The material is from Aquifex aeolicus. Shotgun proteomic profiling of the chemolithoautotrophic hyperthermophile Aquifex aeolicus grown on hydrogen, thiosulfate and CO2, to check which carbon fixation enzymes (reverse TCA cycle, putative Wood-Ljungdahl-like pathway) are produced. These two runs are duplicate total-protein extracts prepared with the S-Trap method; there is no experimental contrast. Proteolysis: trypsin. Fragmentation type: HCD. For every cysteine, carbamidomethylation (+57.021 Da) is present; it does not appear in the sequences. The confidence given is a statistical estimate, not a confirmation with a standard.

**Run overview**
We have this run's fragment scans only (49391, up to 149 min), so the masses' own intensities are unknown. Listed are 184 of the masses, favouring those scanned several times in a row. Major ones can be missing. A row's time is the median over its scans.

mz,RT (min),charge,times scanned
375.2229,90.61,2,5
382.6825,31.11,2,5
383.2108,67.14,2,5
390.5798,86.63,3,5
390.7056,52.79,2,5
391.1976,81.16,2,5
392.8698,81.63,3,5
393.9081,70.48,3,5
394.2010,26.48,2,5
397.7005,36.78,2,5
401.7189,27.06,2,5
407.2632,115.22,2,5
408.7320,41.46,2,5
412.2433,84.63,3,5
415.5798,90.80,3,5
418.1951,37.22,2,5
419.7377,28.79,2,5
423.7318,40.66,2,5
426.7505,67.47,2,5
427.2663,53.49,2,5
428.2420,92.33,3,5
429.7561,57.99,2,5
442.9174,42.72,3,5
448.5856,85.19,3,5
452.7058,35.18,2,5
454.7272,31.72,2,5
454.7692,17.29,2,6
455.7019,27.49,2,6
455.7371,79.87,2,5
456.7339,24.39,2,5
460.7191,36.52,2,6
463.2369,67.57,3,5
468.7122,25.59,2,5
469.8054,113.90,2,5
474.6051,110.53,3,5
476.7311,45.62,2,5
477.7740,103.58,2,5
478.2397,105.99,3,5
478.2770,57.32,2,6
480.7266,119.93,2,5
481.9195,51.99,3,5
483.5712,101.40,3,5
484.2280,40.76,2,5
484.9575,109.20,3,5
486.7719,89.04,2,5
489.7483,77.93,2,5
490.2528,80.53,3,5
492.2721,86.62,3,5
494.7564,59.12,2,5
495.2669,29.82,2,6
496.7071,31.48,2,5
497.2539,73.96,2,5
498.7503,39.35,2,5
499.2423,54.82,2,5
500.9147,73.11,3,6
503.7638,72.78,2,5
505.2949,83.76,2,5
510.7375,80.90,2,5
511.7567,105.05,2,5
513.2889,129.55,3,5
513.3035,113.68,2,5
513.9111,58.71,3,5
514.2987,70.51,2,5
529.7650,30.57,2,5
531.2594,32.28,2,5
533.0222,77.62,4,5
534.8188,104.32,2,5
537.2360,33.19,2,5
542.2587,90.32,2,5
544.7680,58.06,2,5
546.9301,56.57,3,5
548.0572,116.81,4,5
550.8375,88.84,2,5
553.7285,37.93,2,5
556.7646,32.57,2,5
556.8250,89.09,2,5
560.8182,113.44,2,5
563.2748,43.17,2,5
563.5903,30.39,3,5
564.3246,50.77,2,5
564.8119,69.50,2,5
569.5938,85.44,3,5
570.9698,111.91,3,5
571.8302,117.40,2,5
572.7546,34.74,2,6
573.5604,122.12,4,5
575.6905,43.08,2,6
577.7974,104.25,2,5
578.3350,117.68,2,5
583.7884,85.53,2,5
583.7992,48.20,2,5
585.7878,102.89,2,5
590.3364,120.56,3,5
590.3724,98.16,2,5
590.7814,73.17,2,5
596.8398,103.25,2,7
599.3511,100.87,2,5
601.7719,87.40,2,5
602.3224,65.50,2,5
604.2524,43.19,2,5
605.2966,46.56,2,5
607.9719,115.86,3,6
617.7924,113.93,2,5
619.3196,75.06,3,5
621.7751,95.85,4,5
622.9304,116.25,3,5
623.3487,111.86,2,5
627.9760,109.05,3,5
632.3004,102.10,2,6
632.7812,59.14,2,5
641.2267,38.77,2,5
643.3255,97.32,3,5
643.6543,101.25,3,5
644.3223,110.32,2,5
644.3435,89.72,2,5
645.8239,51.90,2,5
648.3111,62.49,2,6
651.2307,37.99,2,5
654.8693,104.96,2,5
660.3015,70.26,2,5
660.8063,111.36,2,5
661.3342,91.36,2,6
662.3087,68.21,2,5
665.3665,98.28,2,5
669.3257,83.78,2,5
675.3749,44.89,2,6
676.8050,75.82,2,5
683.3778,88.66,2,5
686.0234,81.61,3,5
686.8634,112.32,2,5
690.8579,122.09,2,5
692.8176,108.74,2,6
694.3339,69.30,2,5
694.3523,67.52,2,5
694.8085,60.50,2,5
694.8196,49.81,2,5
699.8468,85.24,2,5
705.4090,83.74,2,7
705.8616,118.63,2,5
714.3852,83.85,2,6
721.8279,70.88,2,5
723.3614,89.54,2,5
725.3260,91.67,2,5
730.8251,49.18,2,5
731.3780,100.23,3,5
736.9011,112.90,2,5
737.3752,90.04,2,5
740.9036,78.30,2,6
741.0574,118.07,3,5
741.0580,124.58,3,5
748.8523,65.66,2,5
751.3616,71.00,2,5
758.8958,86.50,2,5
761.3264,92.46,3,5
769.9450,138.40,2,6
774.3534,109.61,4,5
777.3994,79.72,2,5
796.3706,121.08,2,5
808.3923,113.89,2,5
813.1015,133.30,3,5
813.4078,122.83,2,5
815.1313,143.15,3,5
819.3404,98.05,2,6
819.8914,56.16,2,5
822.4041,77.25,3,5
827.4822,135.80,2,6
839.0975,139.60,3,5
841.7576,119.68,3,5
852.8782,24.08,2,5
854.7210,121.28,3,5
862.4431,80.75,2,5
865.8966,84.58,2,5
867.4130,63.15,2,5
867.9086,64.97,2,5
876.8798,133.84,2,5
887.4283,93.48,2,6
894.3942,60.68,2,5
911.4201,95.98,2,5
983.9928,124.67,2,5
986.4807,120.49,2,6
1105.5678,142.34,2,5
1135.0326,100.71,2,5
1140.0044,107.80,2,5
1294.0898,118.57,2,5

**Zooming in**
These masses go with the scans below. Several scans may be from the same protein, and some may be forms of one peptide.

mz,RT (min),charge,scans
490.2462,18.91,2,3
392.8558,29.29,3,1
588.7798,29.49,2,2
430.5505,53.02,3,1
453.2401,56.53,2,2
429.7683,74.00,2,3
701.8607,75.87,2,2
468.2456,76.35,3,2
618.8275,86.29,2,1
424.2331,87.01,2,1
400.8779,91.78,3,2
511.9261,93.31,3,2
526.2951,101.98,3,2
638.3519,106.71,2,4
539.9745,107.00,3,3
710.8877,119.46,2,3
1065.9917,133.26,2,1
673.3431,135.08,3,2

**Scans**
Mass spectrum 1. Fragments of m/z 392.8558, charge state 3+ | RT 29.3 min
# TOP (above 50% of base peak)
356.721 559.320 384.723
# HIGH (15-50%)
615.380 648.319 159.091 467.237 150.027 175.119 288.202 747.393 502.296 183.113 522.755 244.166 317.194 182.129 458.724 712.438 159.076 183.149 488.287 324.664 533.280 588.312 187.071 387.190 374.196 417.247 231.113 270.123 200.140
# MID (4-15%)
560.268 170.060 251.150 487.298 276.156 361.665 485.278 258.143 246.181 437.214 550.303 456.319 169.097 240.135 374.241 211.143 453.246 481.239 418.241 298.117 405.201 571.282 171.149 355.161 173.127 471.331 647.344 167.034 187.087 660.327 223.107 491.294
Best candidate: GGEWVDKEEK (99%)
Marked peaks: 159.091 = imm(W) | 258.143 = y2-H2O | 276.156 = y2 | 324.664 = y5++ | 374.196 = y6++ | 387.190 = y3-H2O | 405.201 = y3 | 458.724 = y7-NH3++ | 467.237 = y7++ | 522.755 = y8-H2O++ | 560.268 = y9++ | 648.319 = y5 | 747.393 = y6

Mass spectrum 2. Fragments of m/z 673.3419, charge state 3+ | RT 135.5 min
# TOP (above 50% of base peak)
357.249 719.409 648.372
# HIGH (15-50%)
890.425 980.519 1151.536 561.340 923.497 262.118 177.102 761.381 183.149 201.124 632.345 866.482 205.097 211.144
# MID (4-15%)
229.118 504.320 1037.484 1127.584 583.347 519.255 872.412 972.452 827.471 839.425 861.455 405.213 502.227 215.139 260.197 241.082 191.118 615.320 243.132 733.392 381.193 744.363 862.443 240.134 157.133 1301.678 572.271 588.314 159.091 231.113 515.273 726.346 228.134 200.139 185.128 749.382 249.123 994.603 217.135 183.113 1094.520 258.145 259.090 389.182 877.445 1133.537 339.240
Best candidate: KEFNLEEFGGFASGFPIK via the M+1 peak (99%)
Marked peaks: 177.102 = int(FG-CO) | 183.149 = int(PI-CO) | 200.139 = int(NL-CO) | 205.097 = int(FG) | 211.144 = int(PI) | 215.139 = int(LE-CO) | 228.134 = int(NL) | 240.134 = b2-H2O | 241.082 = int(EE-H2O) | 243.132 = int(LE) | 258.145 = b2 | 259.090 = int(EE) | 260.197 = y2 | 262.118 = int(FN) | 339.240 = y3-H2O | 357.249 = y3 | 381.193 = b6++ | 389.182 = int(SGFP) | 405.213 = b3 | 502.227 = b4-NH3 | 504.320 = y4 | 519.255 = b4 | 561.340 = y5 | 632.345 = b5 | 648.372 = y6 | 719.409 = y7 | 733.392 = a6 | 744.363 = b6-NH3 | 761.381 = b6 | 866.482 = y8 | 872.412 = b7-H2O | 890.425 = b7 | 923.497 = y9 | 980.519 = y10 | 1094.520 = b9 | 1127.584 = y11 | 1151.536 = b10

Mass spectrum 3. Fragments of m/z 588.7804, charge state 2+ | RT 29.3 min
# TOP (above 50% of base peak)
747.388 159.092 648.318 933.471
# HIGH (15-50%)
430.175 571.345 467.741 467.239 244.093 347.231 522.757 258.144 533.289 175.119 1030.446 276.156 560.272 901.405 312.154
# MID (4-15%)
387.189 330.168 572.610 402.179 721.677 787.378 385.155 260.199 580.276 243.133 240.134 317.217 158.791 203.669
The same neutral mass as scan 1, in a different charge state and at about the same time. Shared peaks include that scan's y2, y5, y6, y7++ and y9++.
Best candidate: GGEWVDKEEK (99%)
Marked peaks: 159.092 = imm(W) | 244.093 = b3 | 258.144 = y2-H2O | 276.156 = y2 | 387.189 = y3-H2O | 402.179 = a4 | 430.175 = b4 | 467.239 = y7++ | 467.741 = y7++ isotope | 522.757 = y8-H2O++ | 533.289 = y4 | 560.272 = y9++ | 580.276 = precursor-NH3++ | 648.318 = y5 | 747.388 = y6 | 901.405 = b8 | 933.471 = y7 | 1030.446 = b9

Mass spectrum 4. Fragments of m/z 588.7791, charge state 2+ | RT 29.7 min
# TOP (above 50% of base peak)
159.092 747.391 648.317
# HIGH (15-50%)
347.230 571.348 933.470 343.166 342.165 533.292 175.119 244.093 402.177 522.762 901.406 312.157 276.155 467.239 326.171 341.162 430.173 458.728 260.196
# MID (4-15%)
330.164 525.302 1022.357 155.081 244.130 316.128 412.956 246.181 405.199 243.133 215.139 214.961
Same neutral mass as scan 1, at another charge and at about the same time. Shared peaks include scan 1's y2, y3, y5, y6 and y7++.
Best candidate: GGEWVDKEEK (99%)
Marked peaks: 159.092 = imm(W) | 244.093 = b3 | 244.130 = int(DK) | 276.155 = y2 | 316.128 = int(EW) | 402.177 = a4 | 405.199 = y3 | 430.173 = b4 | 458.728 = y7-NH3++ | 467.239 = y7++ | 522.762 = y8-H2O++ | 533.292 = y4 | 648.317 = y5 | 747.391 = y6 | 901.406 = b8 | 933.470 = y7

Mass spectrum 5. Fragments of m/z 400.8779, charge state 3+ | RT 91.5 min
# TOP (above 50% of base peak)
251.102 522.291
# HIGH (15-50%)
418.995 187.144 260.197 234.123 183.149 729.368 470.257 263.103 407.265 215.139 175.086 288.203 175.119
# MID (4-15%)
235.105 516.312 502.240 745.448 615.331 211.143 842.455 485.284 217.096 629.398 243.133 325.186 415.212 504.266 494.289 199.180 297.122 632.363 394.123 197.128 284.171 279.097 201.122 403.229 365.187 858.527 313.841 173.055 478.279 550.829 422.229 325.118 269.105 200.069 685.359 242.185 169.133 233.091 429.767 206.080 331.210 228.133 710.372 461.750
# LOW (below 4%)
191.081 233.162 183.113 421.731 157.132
Best candidate: NFPLNLSMHK (99%)
Marked peaks: 234.123 = a2 | 284.171 = y2 | 313.841 = y8+++ | 365.187 = y6++ | 415.212 = y3 | 421.731 = y7++ | 470.257 = y8++ | 502.240 = y4 | 615.331 = y5 | 729.368 = y6 | 842.455 = y7

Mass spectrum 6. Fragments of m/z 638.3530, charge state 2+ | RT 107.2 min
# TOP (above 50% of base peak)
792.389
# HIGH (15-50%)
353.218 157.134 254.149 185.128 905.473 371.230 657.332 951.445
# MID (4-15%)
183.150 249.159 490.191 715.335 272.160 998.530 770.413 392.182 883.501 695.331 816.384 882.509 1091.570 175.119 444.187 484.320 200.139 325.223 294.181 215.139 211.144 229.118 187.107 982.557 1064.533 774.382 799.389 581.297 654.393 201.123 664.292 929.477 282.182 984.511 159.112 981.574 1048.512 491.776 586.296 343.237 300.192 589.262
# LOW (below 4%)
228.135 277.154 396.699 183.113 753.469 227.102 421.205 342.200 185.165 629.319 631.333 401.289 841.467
Best candidate: ALSVIPGYGDVGK (90%)
Marked peaks: 157.134 = a2 | 183.113 = int(LS-H2O) | 183.150 = int(IP-CO) | 185.128 = b2 | 187.107 = y2-NH3 | 201.123 = int(LS) | 211.144 = int(IP) | 254.149 = b3-H2O | 272.160 = b3 | 282.182 = int(LSV-H2O) | 300.192 = int(LSV) | 343.237 = a4 | 353.218 = b4-H2O | 371.230 = b4 | 396.699 = y8++ | 490.191 = int(PGYGD) | 589.262 = int(PGYGDV) | 695.331 = y7 | 774.382 = y8-H2O | 792.389 = y8 | 905.473 = y9 | 1091.570 = y11

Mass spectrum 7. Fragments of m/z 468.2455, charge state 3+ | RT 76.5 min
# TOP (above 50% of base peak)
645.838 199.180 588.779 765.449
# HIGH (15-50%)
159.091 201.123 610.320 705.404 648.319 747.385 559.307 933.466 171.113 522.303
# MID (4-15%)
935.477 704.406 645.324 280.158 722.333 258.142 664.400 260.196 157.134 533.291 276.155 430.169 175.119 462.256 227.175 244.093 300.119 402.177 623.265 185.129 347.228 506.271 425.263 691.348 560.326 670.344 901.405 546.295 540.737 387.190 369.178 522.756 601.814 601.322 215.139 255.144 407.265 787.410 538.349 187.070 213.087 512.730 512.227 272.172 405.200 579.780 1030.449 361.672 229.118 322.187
Relative to scan 3, the neutral mass is about 226.17 Da heavier. Recurring here: scan 3's y2, y4, y5, y6 and y7.
Best candidate: LIGGEWVDKEEK (99%)
Marked peaks: 159.091 = imm(W) | 199.180 = a2 | 227.175 = b2 | 244.093 = int(GGE) | 258.142 = y2-H2O | 276.155 = y2 | 387.190 = y3-H2O | 405.200 = y3 | 430.169 = int(GGEW) | 522.756 = y8-H2O++ | 533.291 = y4 | 579.780 = y10-H2O++ | 588.779 = y10++ | 645.324 = y11++ | 648.319 = y5 | 747.385 = y6 | 933.466 = y7

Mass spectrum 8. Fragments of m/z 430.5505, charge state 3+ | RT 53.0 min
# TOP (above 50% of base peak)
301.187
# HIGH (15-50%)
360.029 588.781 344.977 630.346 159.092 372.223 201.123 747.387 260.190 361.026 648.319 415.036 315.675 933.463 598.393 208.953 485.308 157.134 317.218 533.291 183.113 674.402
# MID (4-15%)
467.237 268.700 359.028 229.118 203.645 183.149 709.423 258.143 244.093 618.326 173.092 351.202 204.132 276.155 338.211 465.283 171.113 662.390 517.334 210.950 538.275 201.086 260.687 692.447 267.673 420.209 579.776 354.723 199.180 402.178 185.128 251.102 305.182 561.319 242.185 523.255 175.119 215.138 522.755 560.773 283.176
Compared with scan 3, the neutral mass is about 113.08 Da heavier. Shared peaks include that scan's y2, y4, y5, y6, y7 and y7++.
Best candidate: IGGEWVDKEEK (99%)
Marked peaks: 159.092 = imm(W) | 171.113 = b2 | 244.093 = int(GGE) | 258.143 = y2-H2O | 276.155 = y2 | 467.237 = y7++ | 522.755 = y8-H2O++ | 523.255 = y8-H2O++ isotope | 533.291 = y4 | 579.776 = y10-H2O++ | 588.781 = y10++ | 648.319 = y5 | 747.387 = y6 | 933.463 = y7

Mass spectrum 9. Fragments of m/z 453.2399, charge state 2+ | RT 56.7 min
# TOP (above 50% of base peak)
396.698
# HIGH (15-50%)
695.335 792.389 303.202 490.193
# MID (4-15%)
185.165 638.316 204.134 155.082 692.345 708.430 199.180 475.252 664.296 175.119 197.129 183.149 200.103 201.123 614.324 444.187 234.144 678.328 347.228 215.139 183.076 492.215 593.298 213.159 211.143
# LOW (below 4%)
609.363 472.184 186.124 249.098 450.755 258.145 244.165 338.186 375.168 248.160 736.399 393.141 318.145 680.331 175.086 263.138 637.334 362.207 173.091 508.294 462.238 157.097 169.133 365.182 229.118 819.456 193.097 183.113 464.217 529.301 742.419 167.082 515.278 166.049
Compared with scan 6, the neutral mass is about 370.23 Da lighter. The peaks in common include scan 6's y7, y8 and y8++.
Best candidate: IPGYGDVGK (99%)
Marked peaks: 155.082 = int(PG) | 157.097 = int(VG) | 183.149 = a2 | 186.124 = y2-H2O | 204.134 = y2 | 211.143 = b2 | 303.202 = y3 | 318.145 = int(PGY) | 375.168 = int(PGYG) | 393.141 = int(GYGD) | 396.698 = y8++ | 475.252 = y5 | 490.193 = int(PGYGD) | 638.316 = y6 | 695.335 = y7 | 792.389 = y8

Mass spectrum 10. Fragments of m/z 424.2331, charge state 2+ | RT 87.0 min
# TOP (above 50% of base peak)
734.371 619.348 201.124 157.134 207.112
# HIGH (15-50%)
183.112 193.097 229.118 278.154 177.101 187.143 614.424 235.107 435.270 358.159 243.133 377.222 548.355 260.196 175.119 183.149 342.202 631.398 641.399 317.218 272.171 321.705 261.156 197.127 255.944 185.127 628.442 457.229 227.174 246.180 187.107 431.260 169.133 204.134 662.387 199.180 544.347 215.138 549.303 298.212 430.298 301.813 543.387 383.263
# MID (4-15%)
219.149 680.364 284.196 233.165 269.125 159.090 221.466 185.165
Best candidate: LDLEVMK (95%)
Marked peaks: 201.124 = a2 | 229.118 = b2 | 278.154 = y2 | 342.202 = b3 | 358.159 = int(DLE) | 377.222 = y3 | 457.229 = int(DLEV) | 619.348 = y5 | 734.371 = y6

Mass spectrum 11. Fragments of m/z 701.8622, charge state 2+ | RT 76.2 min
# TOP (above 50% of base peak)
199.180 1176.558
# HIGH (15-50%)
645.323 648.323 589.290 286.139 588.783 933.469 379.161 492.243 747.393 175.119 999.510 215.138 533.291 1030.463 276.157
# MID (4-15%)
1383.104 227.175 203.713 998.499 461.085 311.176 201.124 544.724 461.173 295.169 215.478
Same neutral mass as scan 7, in a different charge state and at about the same time. The peaks in common include that scan's b2, y2, y4, y5, y6, y7, y10++ and y11++.
Best candidate: LIGGEWVDKEEK (99%)
Marked peaks: 199.180 = a2 | 227.175 = b2 | 276.157 = y2 | 533.291 = y4 | 588.783 = y10++ | 645.323 = y11++ | 648.323 = y5 | 747.393 = y6 | 933.469 = y7 | 1176.558 = y10

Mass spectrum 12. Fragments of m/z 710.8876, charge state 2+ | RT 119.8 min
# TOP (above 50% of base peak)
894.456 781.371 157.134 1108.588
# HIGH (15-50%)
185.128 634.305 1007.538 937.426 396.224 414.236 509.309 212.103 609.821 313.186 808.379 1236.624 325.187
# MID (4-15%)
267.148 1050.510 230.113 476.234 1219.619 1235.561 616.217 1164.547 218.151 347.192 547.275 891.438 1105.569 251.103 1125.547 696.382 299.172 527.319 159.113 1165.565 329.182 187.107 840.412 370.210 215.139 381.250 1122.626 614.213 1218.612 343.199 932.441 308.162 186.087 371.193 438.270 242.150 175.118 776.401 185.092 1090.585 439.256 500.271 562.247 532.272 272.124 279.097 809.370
Best candidate: AIQTLIFSAEEAK (99%)
Marked peaks: 157.134 = a2 | 185.128 = b2 | 212.103 = int(QT-H2O) | 215.139 = int(TL) | 218.151 = y2 | 230.113 = int(QT) | 242.150 = int(IQ) | 313.186 = b3 | 325.187 = int(IQT-H2O) | 329.182 = y3-H2O | 343.199 = int(IQT) | 347.192 = y3 | 396.224 = b4-H2O | 414.236 = b4 | 476.234 = y4 | 509.309 = b5-H2O | 527.319 = b5 | 547.275 = y5 | 609.821 = y11-H2O++ | 634.305 = y6 | 781.371 = y7 | 894.456 = y8 | 1007.538 = y9 | 1090.585 = y10-H2O | 1108.588 = y10 | 1219.619 = y11-NH3

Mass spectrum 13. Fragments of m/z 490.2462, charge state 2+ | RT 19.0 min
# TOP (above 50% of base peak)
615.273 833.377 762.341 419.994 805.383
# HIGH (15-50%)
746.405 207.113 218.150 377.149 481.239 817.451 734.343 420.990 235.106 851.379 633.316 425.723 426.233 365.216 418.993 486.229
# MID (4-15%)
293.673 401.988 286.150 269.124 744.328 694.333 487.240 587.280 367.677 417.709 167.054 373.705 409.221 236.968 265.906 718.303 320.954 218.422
Best candidate: ERAEEFAK (99%)
Marked peaks: 218.150 = y2 | 235.106 = b4-NH3++ | 269.124 = b2-NH3 | 286.150 = b2 | 365.216 = y3 | 425.723 = y7++ | 481.239 = precursor-H2O++ | 486.229 = b4 | 587.280 = a5 | 615.273 = b5 | 694.333 = y6 | 734.343 = a6 | 744.328 = b6-H2O | 762.341 = b6 | 805.383 = a7 | 833.377 = b7

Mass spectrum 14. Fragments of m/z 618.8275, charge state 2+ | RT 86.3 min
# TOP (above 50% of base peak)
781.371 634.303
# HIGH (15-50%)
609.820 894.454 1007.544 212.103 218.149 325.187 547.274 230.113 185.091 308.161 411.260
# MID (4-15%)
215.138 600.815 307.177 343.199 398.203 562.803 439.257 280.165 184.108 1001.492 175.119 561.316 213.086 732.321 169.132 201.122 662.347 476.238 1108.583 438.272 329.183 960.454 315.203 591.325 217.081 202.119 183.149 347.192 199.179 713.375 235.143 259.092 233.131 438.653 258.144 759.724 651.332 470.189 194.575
Compared with scan 12, this peptide measures about 184.12 Da lighter. Shared peaks include scan 12's y3, y4, y5, y6, y7, y8, y9 and y10. Moved by the same mass: scan 12's b4 to 230.113 (b2 here), b5 to 343.199 (b3 here).
Best candidate: QTLIFSAEEAK (99%)
Marked peaks: 201.122 = y2-NH3 | 202.119 = a2 | 212.103 = b2-H2O | 213.086 = b2-NH3 | 215.138 = int(TL) | 218.149 = y2 | 230.113 = b2 | 259.092 = int(EE) | 315.203 = a3 | 325.187 = b3-H2O | 329.183 = y3-H2O | 343.199 = b3 | 347.192 = y3 | 438.272 = b4-H2O | 439.257 = b4-NH3 | 476.238 = y4 | 547.274 = y5 | 609.820 = precursor-H2O++ | 634.303 = y6 | 781.371 = y7 | 894.454 = y8 | 1001.492 = b9-H2O | 1007.544 = y9 | 1108.583 = y10

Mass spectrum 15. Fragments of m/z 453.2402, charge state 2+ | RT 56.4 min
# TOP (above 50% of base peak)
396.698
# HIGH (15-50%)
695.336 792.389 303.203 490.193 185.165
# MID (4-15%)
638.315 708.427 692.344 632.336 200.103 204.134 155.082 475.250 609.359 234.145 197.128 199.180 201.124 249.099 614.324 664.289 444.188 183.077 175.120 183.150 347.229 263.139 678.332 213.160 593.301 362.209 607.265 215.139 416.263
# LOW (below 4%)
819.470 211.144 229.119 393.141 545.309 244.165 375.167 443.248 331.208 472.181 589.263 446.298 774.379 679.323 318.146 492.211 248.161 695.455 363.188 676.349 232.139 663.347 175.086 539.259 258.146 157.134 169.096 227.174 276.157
Same precursor as scan 9 and at about the same time. Recurring here: scan 9's b2, y2, y3, y5, y6, y7, y8 and y8++.
Best candidate: IPGYGDVGK (99%)
Marked peaks: 155.082 = int(PG) | 183.150 = a2 | 204.134 = y2 | 211.144 = b2 | 303.203 = y3 | 318.146 = int(PGY) | 375.167 = int(PGYG) | 393.141 = int(GYGD) | 396.698 = y8++ | 475.250 = y5 | 490.193 = int(PGYGD) | 589.263 = int(PGYGDV) | 638.315 = y6 | 695.336 = y7 | 774.379 = y8-H2O | 792.389 = y8

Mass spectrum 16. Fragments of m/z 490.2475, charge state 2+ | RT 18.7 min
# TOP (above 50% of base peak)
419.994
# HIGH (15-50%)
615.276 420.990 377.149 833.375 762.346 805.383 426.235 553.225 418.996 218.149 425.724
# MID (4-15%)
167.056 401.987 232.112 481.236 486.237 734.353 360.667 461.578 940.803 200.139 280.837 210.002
Same precursor as scan 13 and at about the same time. The peaks in common include scan 13's b4, b5, b6, b7, y2 and y7++.
Best candidate: ERAEEFAK (98%)
Marked peaks: 200.139 = y2-H2O | 218.149 = y2 | 425.724 = y7++ | 481.236 = precursor-H2O++ | 486.237 = b4 | 615.276 = b5 | 734.353 = a6 | 762.346 = b6 | 805.383 = a7 | 833.375 = b7

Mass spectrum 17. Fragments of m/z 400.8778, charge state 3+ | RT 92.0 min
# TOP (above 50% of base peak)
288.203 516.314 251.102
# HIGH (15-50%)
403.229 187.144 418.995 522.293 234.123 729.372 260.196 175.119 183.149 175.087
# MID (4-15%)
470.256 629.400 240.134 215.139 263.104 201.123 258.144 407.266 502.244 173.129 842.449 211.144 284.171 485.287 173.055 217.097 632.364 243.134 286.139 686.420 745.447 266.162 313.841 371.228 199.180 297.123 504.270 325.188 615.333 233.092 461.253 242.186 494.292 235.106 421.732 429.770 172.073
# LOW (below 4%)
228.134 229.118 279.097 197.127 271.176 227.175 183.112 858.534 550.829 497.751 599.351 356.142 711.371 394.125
The same precursor as scan 5. Shared peaks include that scan's y2, y4, y5, y6, y7, y7++, y8++ and y8+++.
Best candidate: NFPLNLSMHK (90%)
Marked peaks: 234.123 = a2 | 266.162 = y2-H2O | 284.171 = y2 | 313.841 = y8+++ | 421.732 = y7++ | 461.253 = y8-H2O++ | 470.256 = y8++ | 502.244 = y4 | 615.333 = y5 | 711.371 = y6-H2O | 729.372 = y6 | 842.449 = y7

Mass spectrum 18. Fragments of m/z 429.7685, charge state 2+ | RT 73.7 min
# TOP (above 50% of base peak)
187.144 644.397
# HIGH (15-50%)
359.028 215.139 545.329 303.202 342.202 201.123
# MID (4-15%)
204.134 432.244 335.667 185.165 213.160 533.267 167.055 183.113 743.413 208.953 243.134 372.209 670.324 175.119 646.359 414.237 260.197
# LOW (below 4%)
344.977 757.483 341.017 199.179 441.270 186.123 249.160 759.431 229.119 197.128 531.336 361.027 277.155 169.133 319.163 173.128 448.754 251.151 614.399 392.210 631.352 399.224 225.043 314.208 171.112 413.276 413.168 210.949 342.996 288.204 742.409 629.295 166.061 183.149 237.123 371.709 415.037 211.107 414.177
Best candidate: TLVLEVGK (99%)
Marked peaks: 185.165 = int(LV-CO) | 186.123 = y2-H2O | 187.144 = a2 | 197.128 = b2-H2O | 201.123 = int(EV-CO) | 204.134 = y2 | 211.107 = int(EV-H2O) | 213.160 = int(LV) | 215.139 = b2 | 229.119 = int(EV) | 243.134 = int(LE) | 303.202 = y3 | 314.208 = b3 | 342.202 = int(VLE) | 399.224 = int(LEVG) | 414.237 = y4-H2O | 432.244 = y4 | 441.270 = int(VLEV) | 545.329 = y5 | 644.397 = y6 | 757.483 = y7

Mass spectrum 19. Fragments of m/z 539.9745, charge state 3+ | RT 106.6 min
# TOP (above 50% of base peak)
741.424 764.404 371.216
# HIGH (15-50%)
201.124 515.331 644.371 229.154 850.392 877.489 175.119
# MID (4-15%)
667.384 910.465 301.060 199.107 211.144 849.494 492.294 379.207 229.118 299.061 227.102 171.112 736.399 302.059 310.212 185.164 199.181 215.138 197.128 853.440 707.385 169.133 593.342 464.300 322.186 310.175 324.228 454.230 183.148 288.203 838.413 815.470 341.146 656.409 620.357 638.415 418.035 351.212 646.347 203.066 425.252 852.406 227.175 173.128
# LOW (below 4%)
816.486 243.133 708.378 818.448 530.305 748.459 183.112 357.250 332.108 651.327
Best candidate: GIAHITGGGIPENLIR (99%)
Marked peaks: 171.112 = b2 | 175.119 = y1 | 183.148 = int(IP-CO) | 197.128 = int(IT-H2O) | 199.107 = int(PE-CO) | 199.181 = int(LI-CO) | 211.144 = int(IP) | 215.138 = int(IT) | 227.102 = int(PE) | 227.175 = int(LI) | 288.203 = y2 | 322.186 = int(IAH) | 341.146 = int(PEN) | 351.212 = a4 | 371.216 = y6++ | 379.207 = b4 | 454.230 = int(IPEN) | 464.300 = a5 | 492.294 = b5 | 515.331 = y4 | 593.342 = b6 | 620.357 = y12++ | 644.371 = y5 | 707.385 = b8 | 741.424 = y6 | 764.404 = b9 | 849.494 = a10 | 877.489 = b10

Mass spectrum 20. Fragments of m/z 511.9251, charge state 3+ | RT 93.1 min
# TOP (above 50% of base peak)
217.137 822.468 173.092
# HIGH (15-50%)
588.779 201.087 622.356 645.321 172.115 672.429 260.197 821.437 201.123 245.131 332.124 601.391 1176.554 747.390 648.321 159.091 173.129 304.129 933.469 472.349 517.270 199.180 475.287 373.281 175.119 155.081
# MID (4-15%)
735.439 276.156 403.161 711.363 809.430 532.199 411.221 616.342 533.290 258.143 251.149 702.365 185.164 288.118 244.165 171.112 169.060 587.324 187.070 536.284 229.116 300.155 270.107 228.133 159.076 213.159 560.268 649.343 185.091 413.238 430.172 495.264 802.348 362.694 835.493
Compared with scan 7, this peptide measures about 131.04 Da heavier. Shared peaks include that scan's y2, y4, y5, y6, y7, y10++ and y11++.
Best candidate: MLIGGEWVDKEEK (99%)
Marked peaks: 159.091 = imm(W) | 217.137 = a2 | 228.133 = int(IGG) | 245.131 = b2 | 258.143 = y2-H2O | 276.156 = y2 | 430.172 = int(GGEW) | 533.290 = y4 | 560.268 = y9++ | 588.779 = y10++ | 645.321 = y11++ | 648.321 = y5 | 747.390 = y6 | 933.469 = y7 | 1176.554 = y10
Likely co-fragmented peptide: AESLFSQLK, charge 2, m/z 511.78; its peaks: 201.087 = b2 | 260.197 = y2 | 288.118 = b3 | 475.287 = y4 | 622.356 = y5 | 735.439 = y6 | 822.468 = y7

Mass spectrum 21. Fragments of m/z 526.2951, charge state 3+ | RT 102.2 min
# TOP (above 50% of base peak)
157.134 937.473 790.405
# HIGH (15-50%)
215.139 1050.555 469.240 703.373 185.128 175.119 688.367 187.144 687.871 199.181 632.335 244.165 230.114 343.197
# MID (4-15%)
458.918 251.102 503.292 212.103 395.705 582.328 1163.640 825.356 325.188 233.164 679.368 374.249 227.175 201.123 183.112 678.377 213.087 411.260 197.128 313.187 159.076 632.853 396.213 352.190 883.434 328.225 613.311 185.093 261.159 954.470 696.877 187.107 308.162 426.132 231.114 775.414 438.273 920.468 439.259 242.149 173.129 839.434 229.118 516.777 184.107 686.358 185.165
Against scan 12, this peptide measures about 156.10 Da heavier. Recurring here: scan 12's b2 and b3. Shifted by that mass: scan 12's y2 to 374.249 (y3 here), y3 to 503.292 (y4 here), y4 to 632.335 (y5 here), y5 to 703.373 (y6 here), y6 to 790.405 (y7 here).
Best candidate: AIQTLIFSAEEAKR (99%)
Marked peaks: 157.134 = a2 | 159.076 = int(SA) | 175.119 = y1 | 185.128 = b2 | 187.144 = int(TL-CO) | 197.128 = int(TL-H2O) | 199.181 = int(LI-CO) | 212.103 = int(QT-H2O) | 215.139 = int(TL) | 227.175 = int(LI) | 230.114 = int(QT) | 233.164 = int(IF-CO) | 242.149 = int(IQ) | 261.159 = int(IF) | 308.162 = y5-NH3++ | 313.187 = b3 | 325.188 = int(IQT-H2O) | 328.225 = int(TLI) | 343.197 = int(IQT) | 352.190 = y6++ | 374.249 = y3 | 395.705 = y7++ | 469.240 = y8++ | 503.292 = y4 | 516.777 = y9-H2O++ | 582.328 = y10++ | 632.335 = y5 | 632.853 = y11++ | 687.871 = y12-H2O++ | 688.367 = y12-NH3++ | 696.877 = y12++ | 703.373 = y6 | 790.405 = y7 | 937.473 = y8 | 1050.555 = y9 | 1163.640 = y10

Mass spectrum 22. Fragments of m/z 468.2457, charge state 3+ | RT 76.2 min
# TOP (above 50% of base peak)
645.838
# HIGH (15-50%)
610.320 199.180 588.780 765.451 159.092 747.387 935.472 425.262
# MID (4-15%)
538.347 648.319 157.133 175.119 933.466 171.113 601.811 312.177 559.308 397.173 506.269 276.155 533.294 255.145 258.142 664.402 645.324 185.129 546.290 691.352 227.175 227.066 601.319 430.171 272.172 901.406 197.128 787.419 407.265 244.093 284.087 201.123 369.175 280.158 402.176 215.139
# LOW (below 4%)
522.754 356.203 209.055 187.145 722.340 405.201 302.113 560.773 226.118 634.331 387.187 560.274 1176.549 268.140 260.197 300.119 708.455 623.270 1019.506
Same precursor as scan 7 and at about the same time. The peaks in common include that scan's y2, y3, y4, y5, y6, y7, y10++ and y11++.
Best candidate: LIGGEWVDKEEK (99%)
Marked peaks: 159.092 = imm(W) | 199.180 = a2 | 227.175 = b2 | 244.093 = int(GGE) | 258.142 = y2-H2O | 276.155 = y2 | 387.187 = y3-H2O | 405.201 = y3 | 430.171 = int(GGEW) | 522.754 = y8-H2O++ | 533.294 = y4 | 560.274 = y9++ | 560.773 = y9++ isotope | 588.780 = y10++ | 645.324 = y11++ | 648.319 = y5 | 747.387 = y6 | 933.466 = y7 | 1176.549 = y10

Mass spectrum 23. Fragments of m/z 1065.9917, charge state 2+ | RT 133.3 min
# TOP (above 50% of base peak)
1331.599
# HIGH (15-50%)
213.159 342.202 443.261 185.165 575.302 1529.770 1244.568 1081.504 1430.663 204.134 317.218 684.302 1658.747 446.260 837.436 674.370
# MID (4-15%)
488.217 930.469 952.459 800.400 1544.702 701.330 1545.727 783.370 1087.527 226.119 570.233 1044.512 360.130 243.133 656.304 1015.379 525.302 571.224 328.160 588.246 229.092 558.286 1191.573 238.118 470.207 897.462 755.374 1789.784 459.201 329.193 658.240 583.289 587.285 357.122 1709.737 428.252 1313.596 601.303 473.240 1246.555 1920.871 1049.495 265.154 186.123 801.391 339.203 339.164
Best candidate: VLEMNNVSYEDYVEELGK (90%)
Marked peaks: 185.165 = a2 | 186.123 = y2-H2O | 204.134 = y2 | 213.159 = b2 | 229.092 = int(NN) | 243.133 = int(LE) | 317.218 = y3 | 328.160 = int(NNV) | 342.202 = b3 | 428.252 = y4-H2O | 446.260 = y4 | 459.201 = int(MNNV) | 473.240 = b4 | 488.217 = int(LEMN) | 575.302 = y5 | 587.285 = b5 | 674.370 = y6 | 684.302 = b6-NH3 | 701.330 = b6 | 783.370 = b7-NH3 | 800.400 = b7 | 837.436 = y7 | 952.459 = y8 | 1081.504 = y9 | 1244.568 = y10 | 1313.596 = y11-H2O | 1331.599 = y11 | 1430.663 = y12 | 1544.702 = y13 | 1658.747 = y14 | 1789.784 = y15

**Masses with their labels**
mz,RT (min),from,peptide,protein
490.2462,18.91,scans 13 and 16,ERAEEFAK,aldH1
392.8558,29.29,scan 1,GGEWVDKEEK,aldH1
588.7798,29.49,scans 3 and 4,GGEWVDKEEK,aldH1
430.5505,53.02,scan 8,IGGEWVDKEEK,aldH1
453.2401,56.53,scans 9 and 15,IPGYGDVGK,aldH1
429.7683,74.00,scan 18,TLVLEVGK,aldH1
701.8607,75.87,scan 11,LIGGEWVDKEEK,aldH1
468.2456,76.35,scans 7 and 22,LIGGEWVDKEEK,aldH1
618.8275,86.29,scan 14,QTLIFSAEEAK,aldH1
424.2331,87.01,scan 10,LDLEVMK,purM
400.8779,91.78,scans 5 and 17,NFPLNLSMHK,aldH1
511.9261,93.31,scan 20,MLIGGEWVDKEEK,aldH1
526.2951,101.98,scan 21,AIQTLIFSAEEAKR,aldH1
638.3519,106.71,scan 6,ALSVIPGYGDVGK,aldH1
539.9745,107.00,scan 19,GIAHITGGGIPENLIR,purM
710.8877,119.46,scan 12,AIQTLIFSAEEAK,aldH1
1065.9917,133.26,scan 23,VLEMNNVSYEDYVEELGK,purM
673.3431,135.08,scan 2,KEFNLEEFGGFASGFPIK via the M+1 peak,purM

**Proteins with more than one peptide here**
- Scans 1, 3, 4, 5, 6, 7, 8, 9, 11, 12, 13, 14, 15, 16, 17, 18, 20, 21 and 22: 12 peptides of Aldehyde dehydrogenase (aldH1, O66573). These scans cover residues 6-18, 76-91, 103-116, 152-161 and 200-212 of its 476 residues.
- Scans 2, 10, 19 and 23: 4 peptides of Phosphoribosylformylglycinamidine cyclo-ligase (purM, O66968). These scans cover residues 27-44, 105-111, 191-208 and 236-251 of its 331 residues.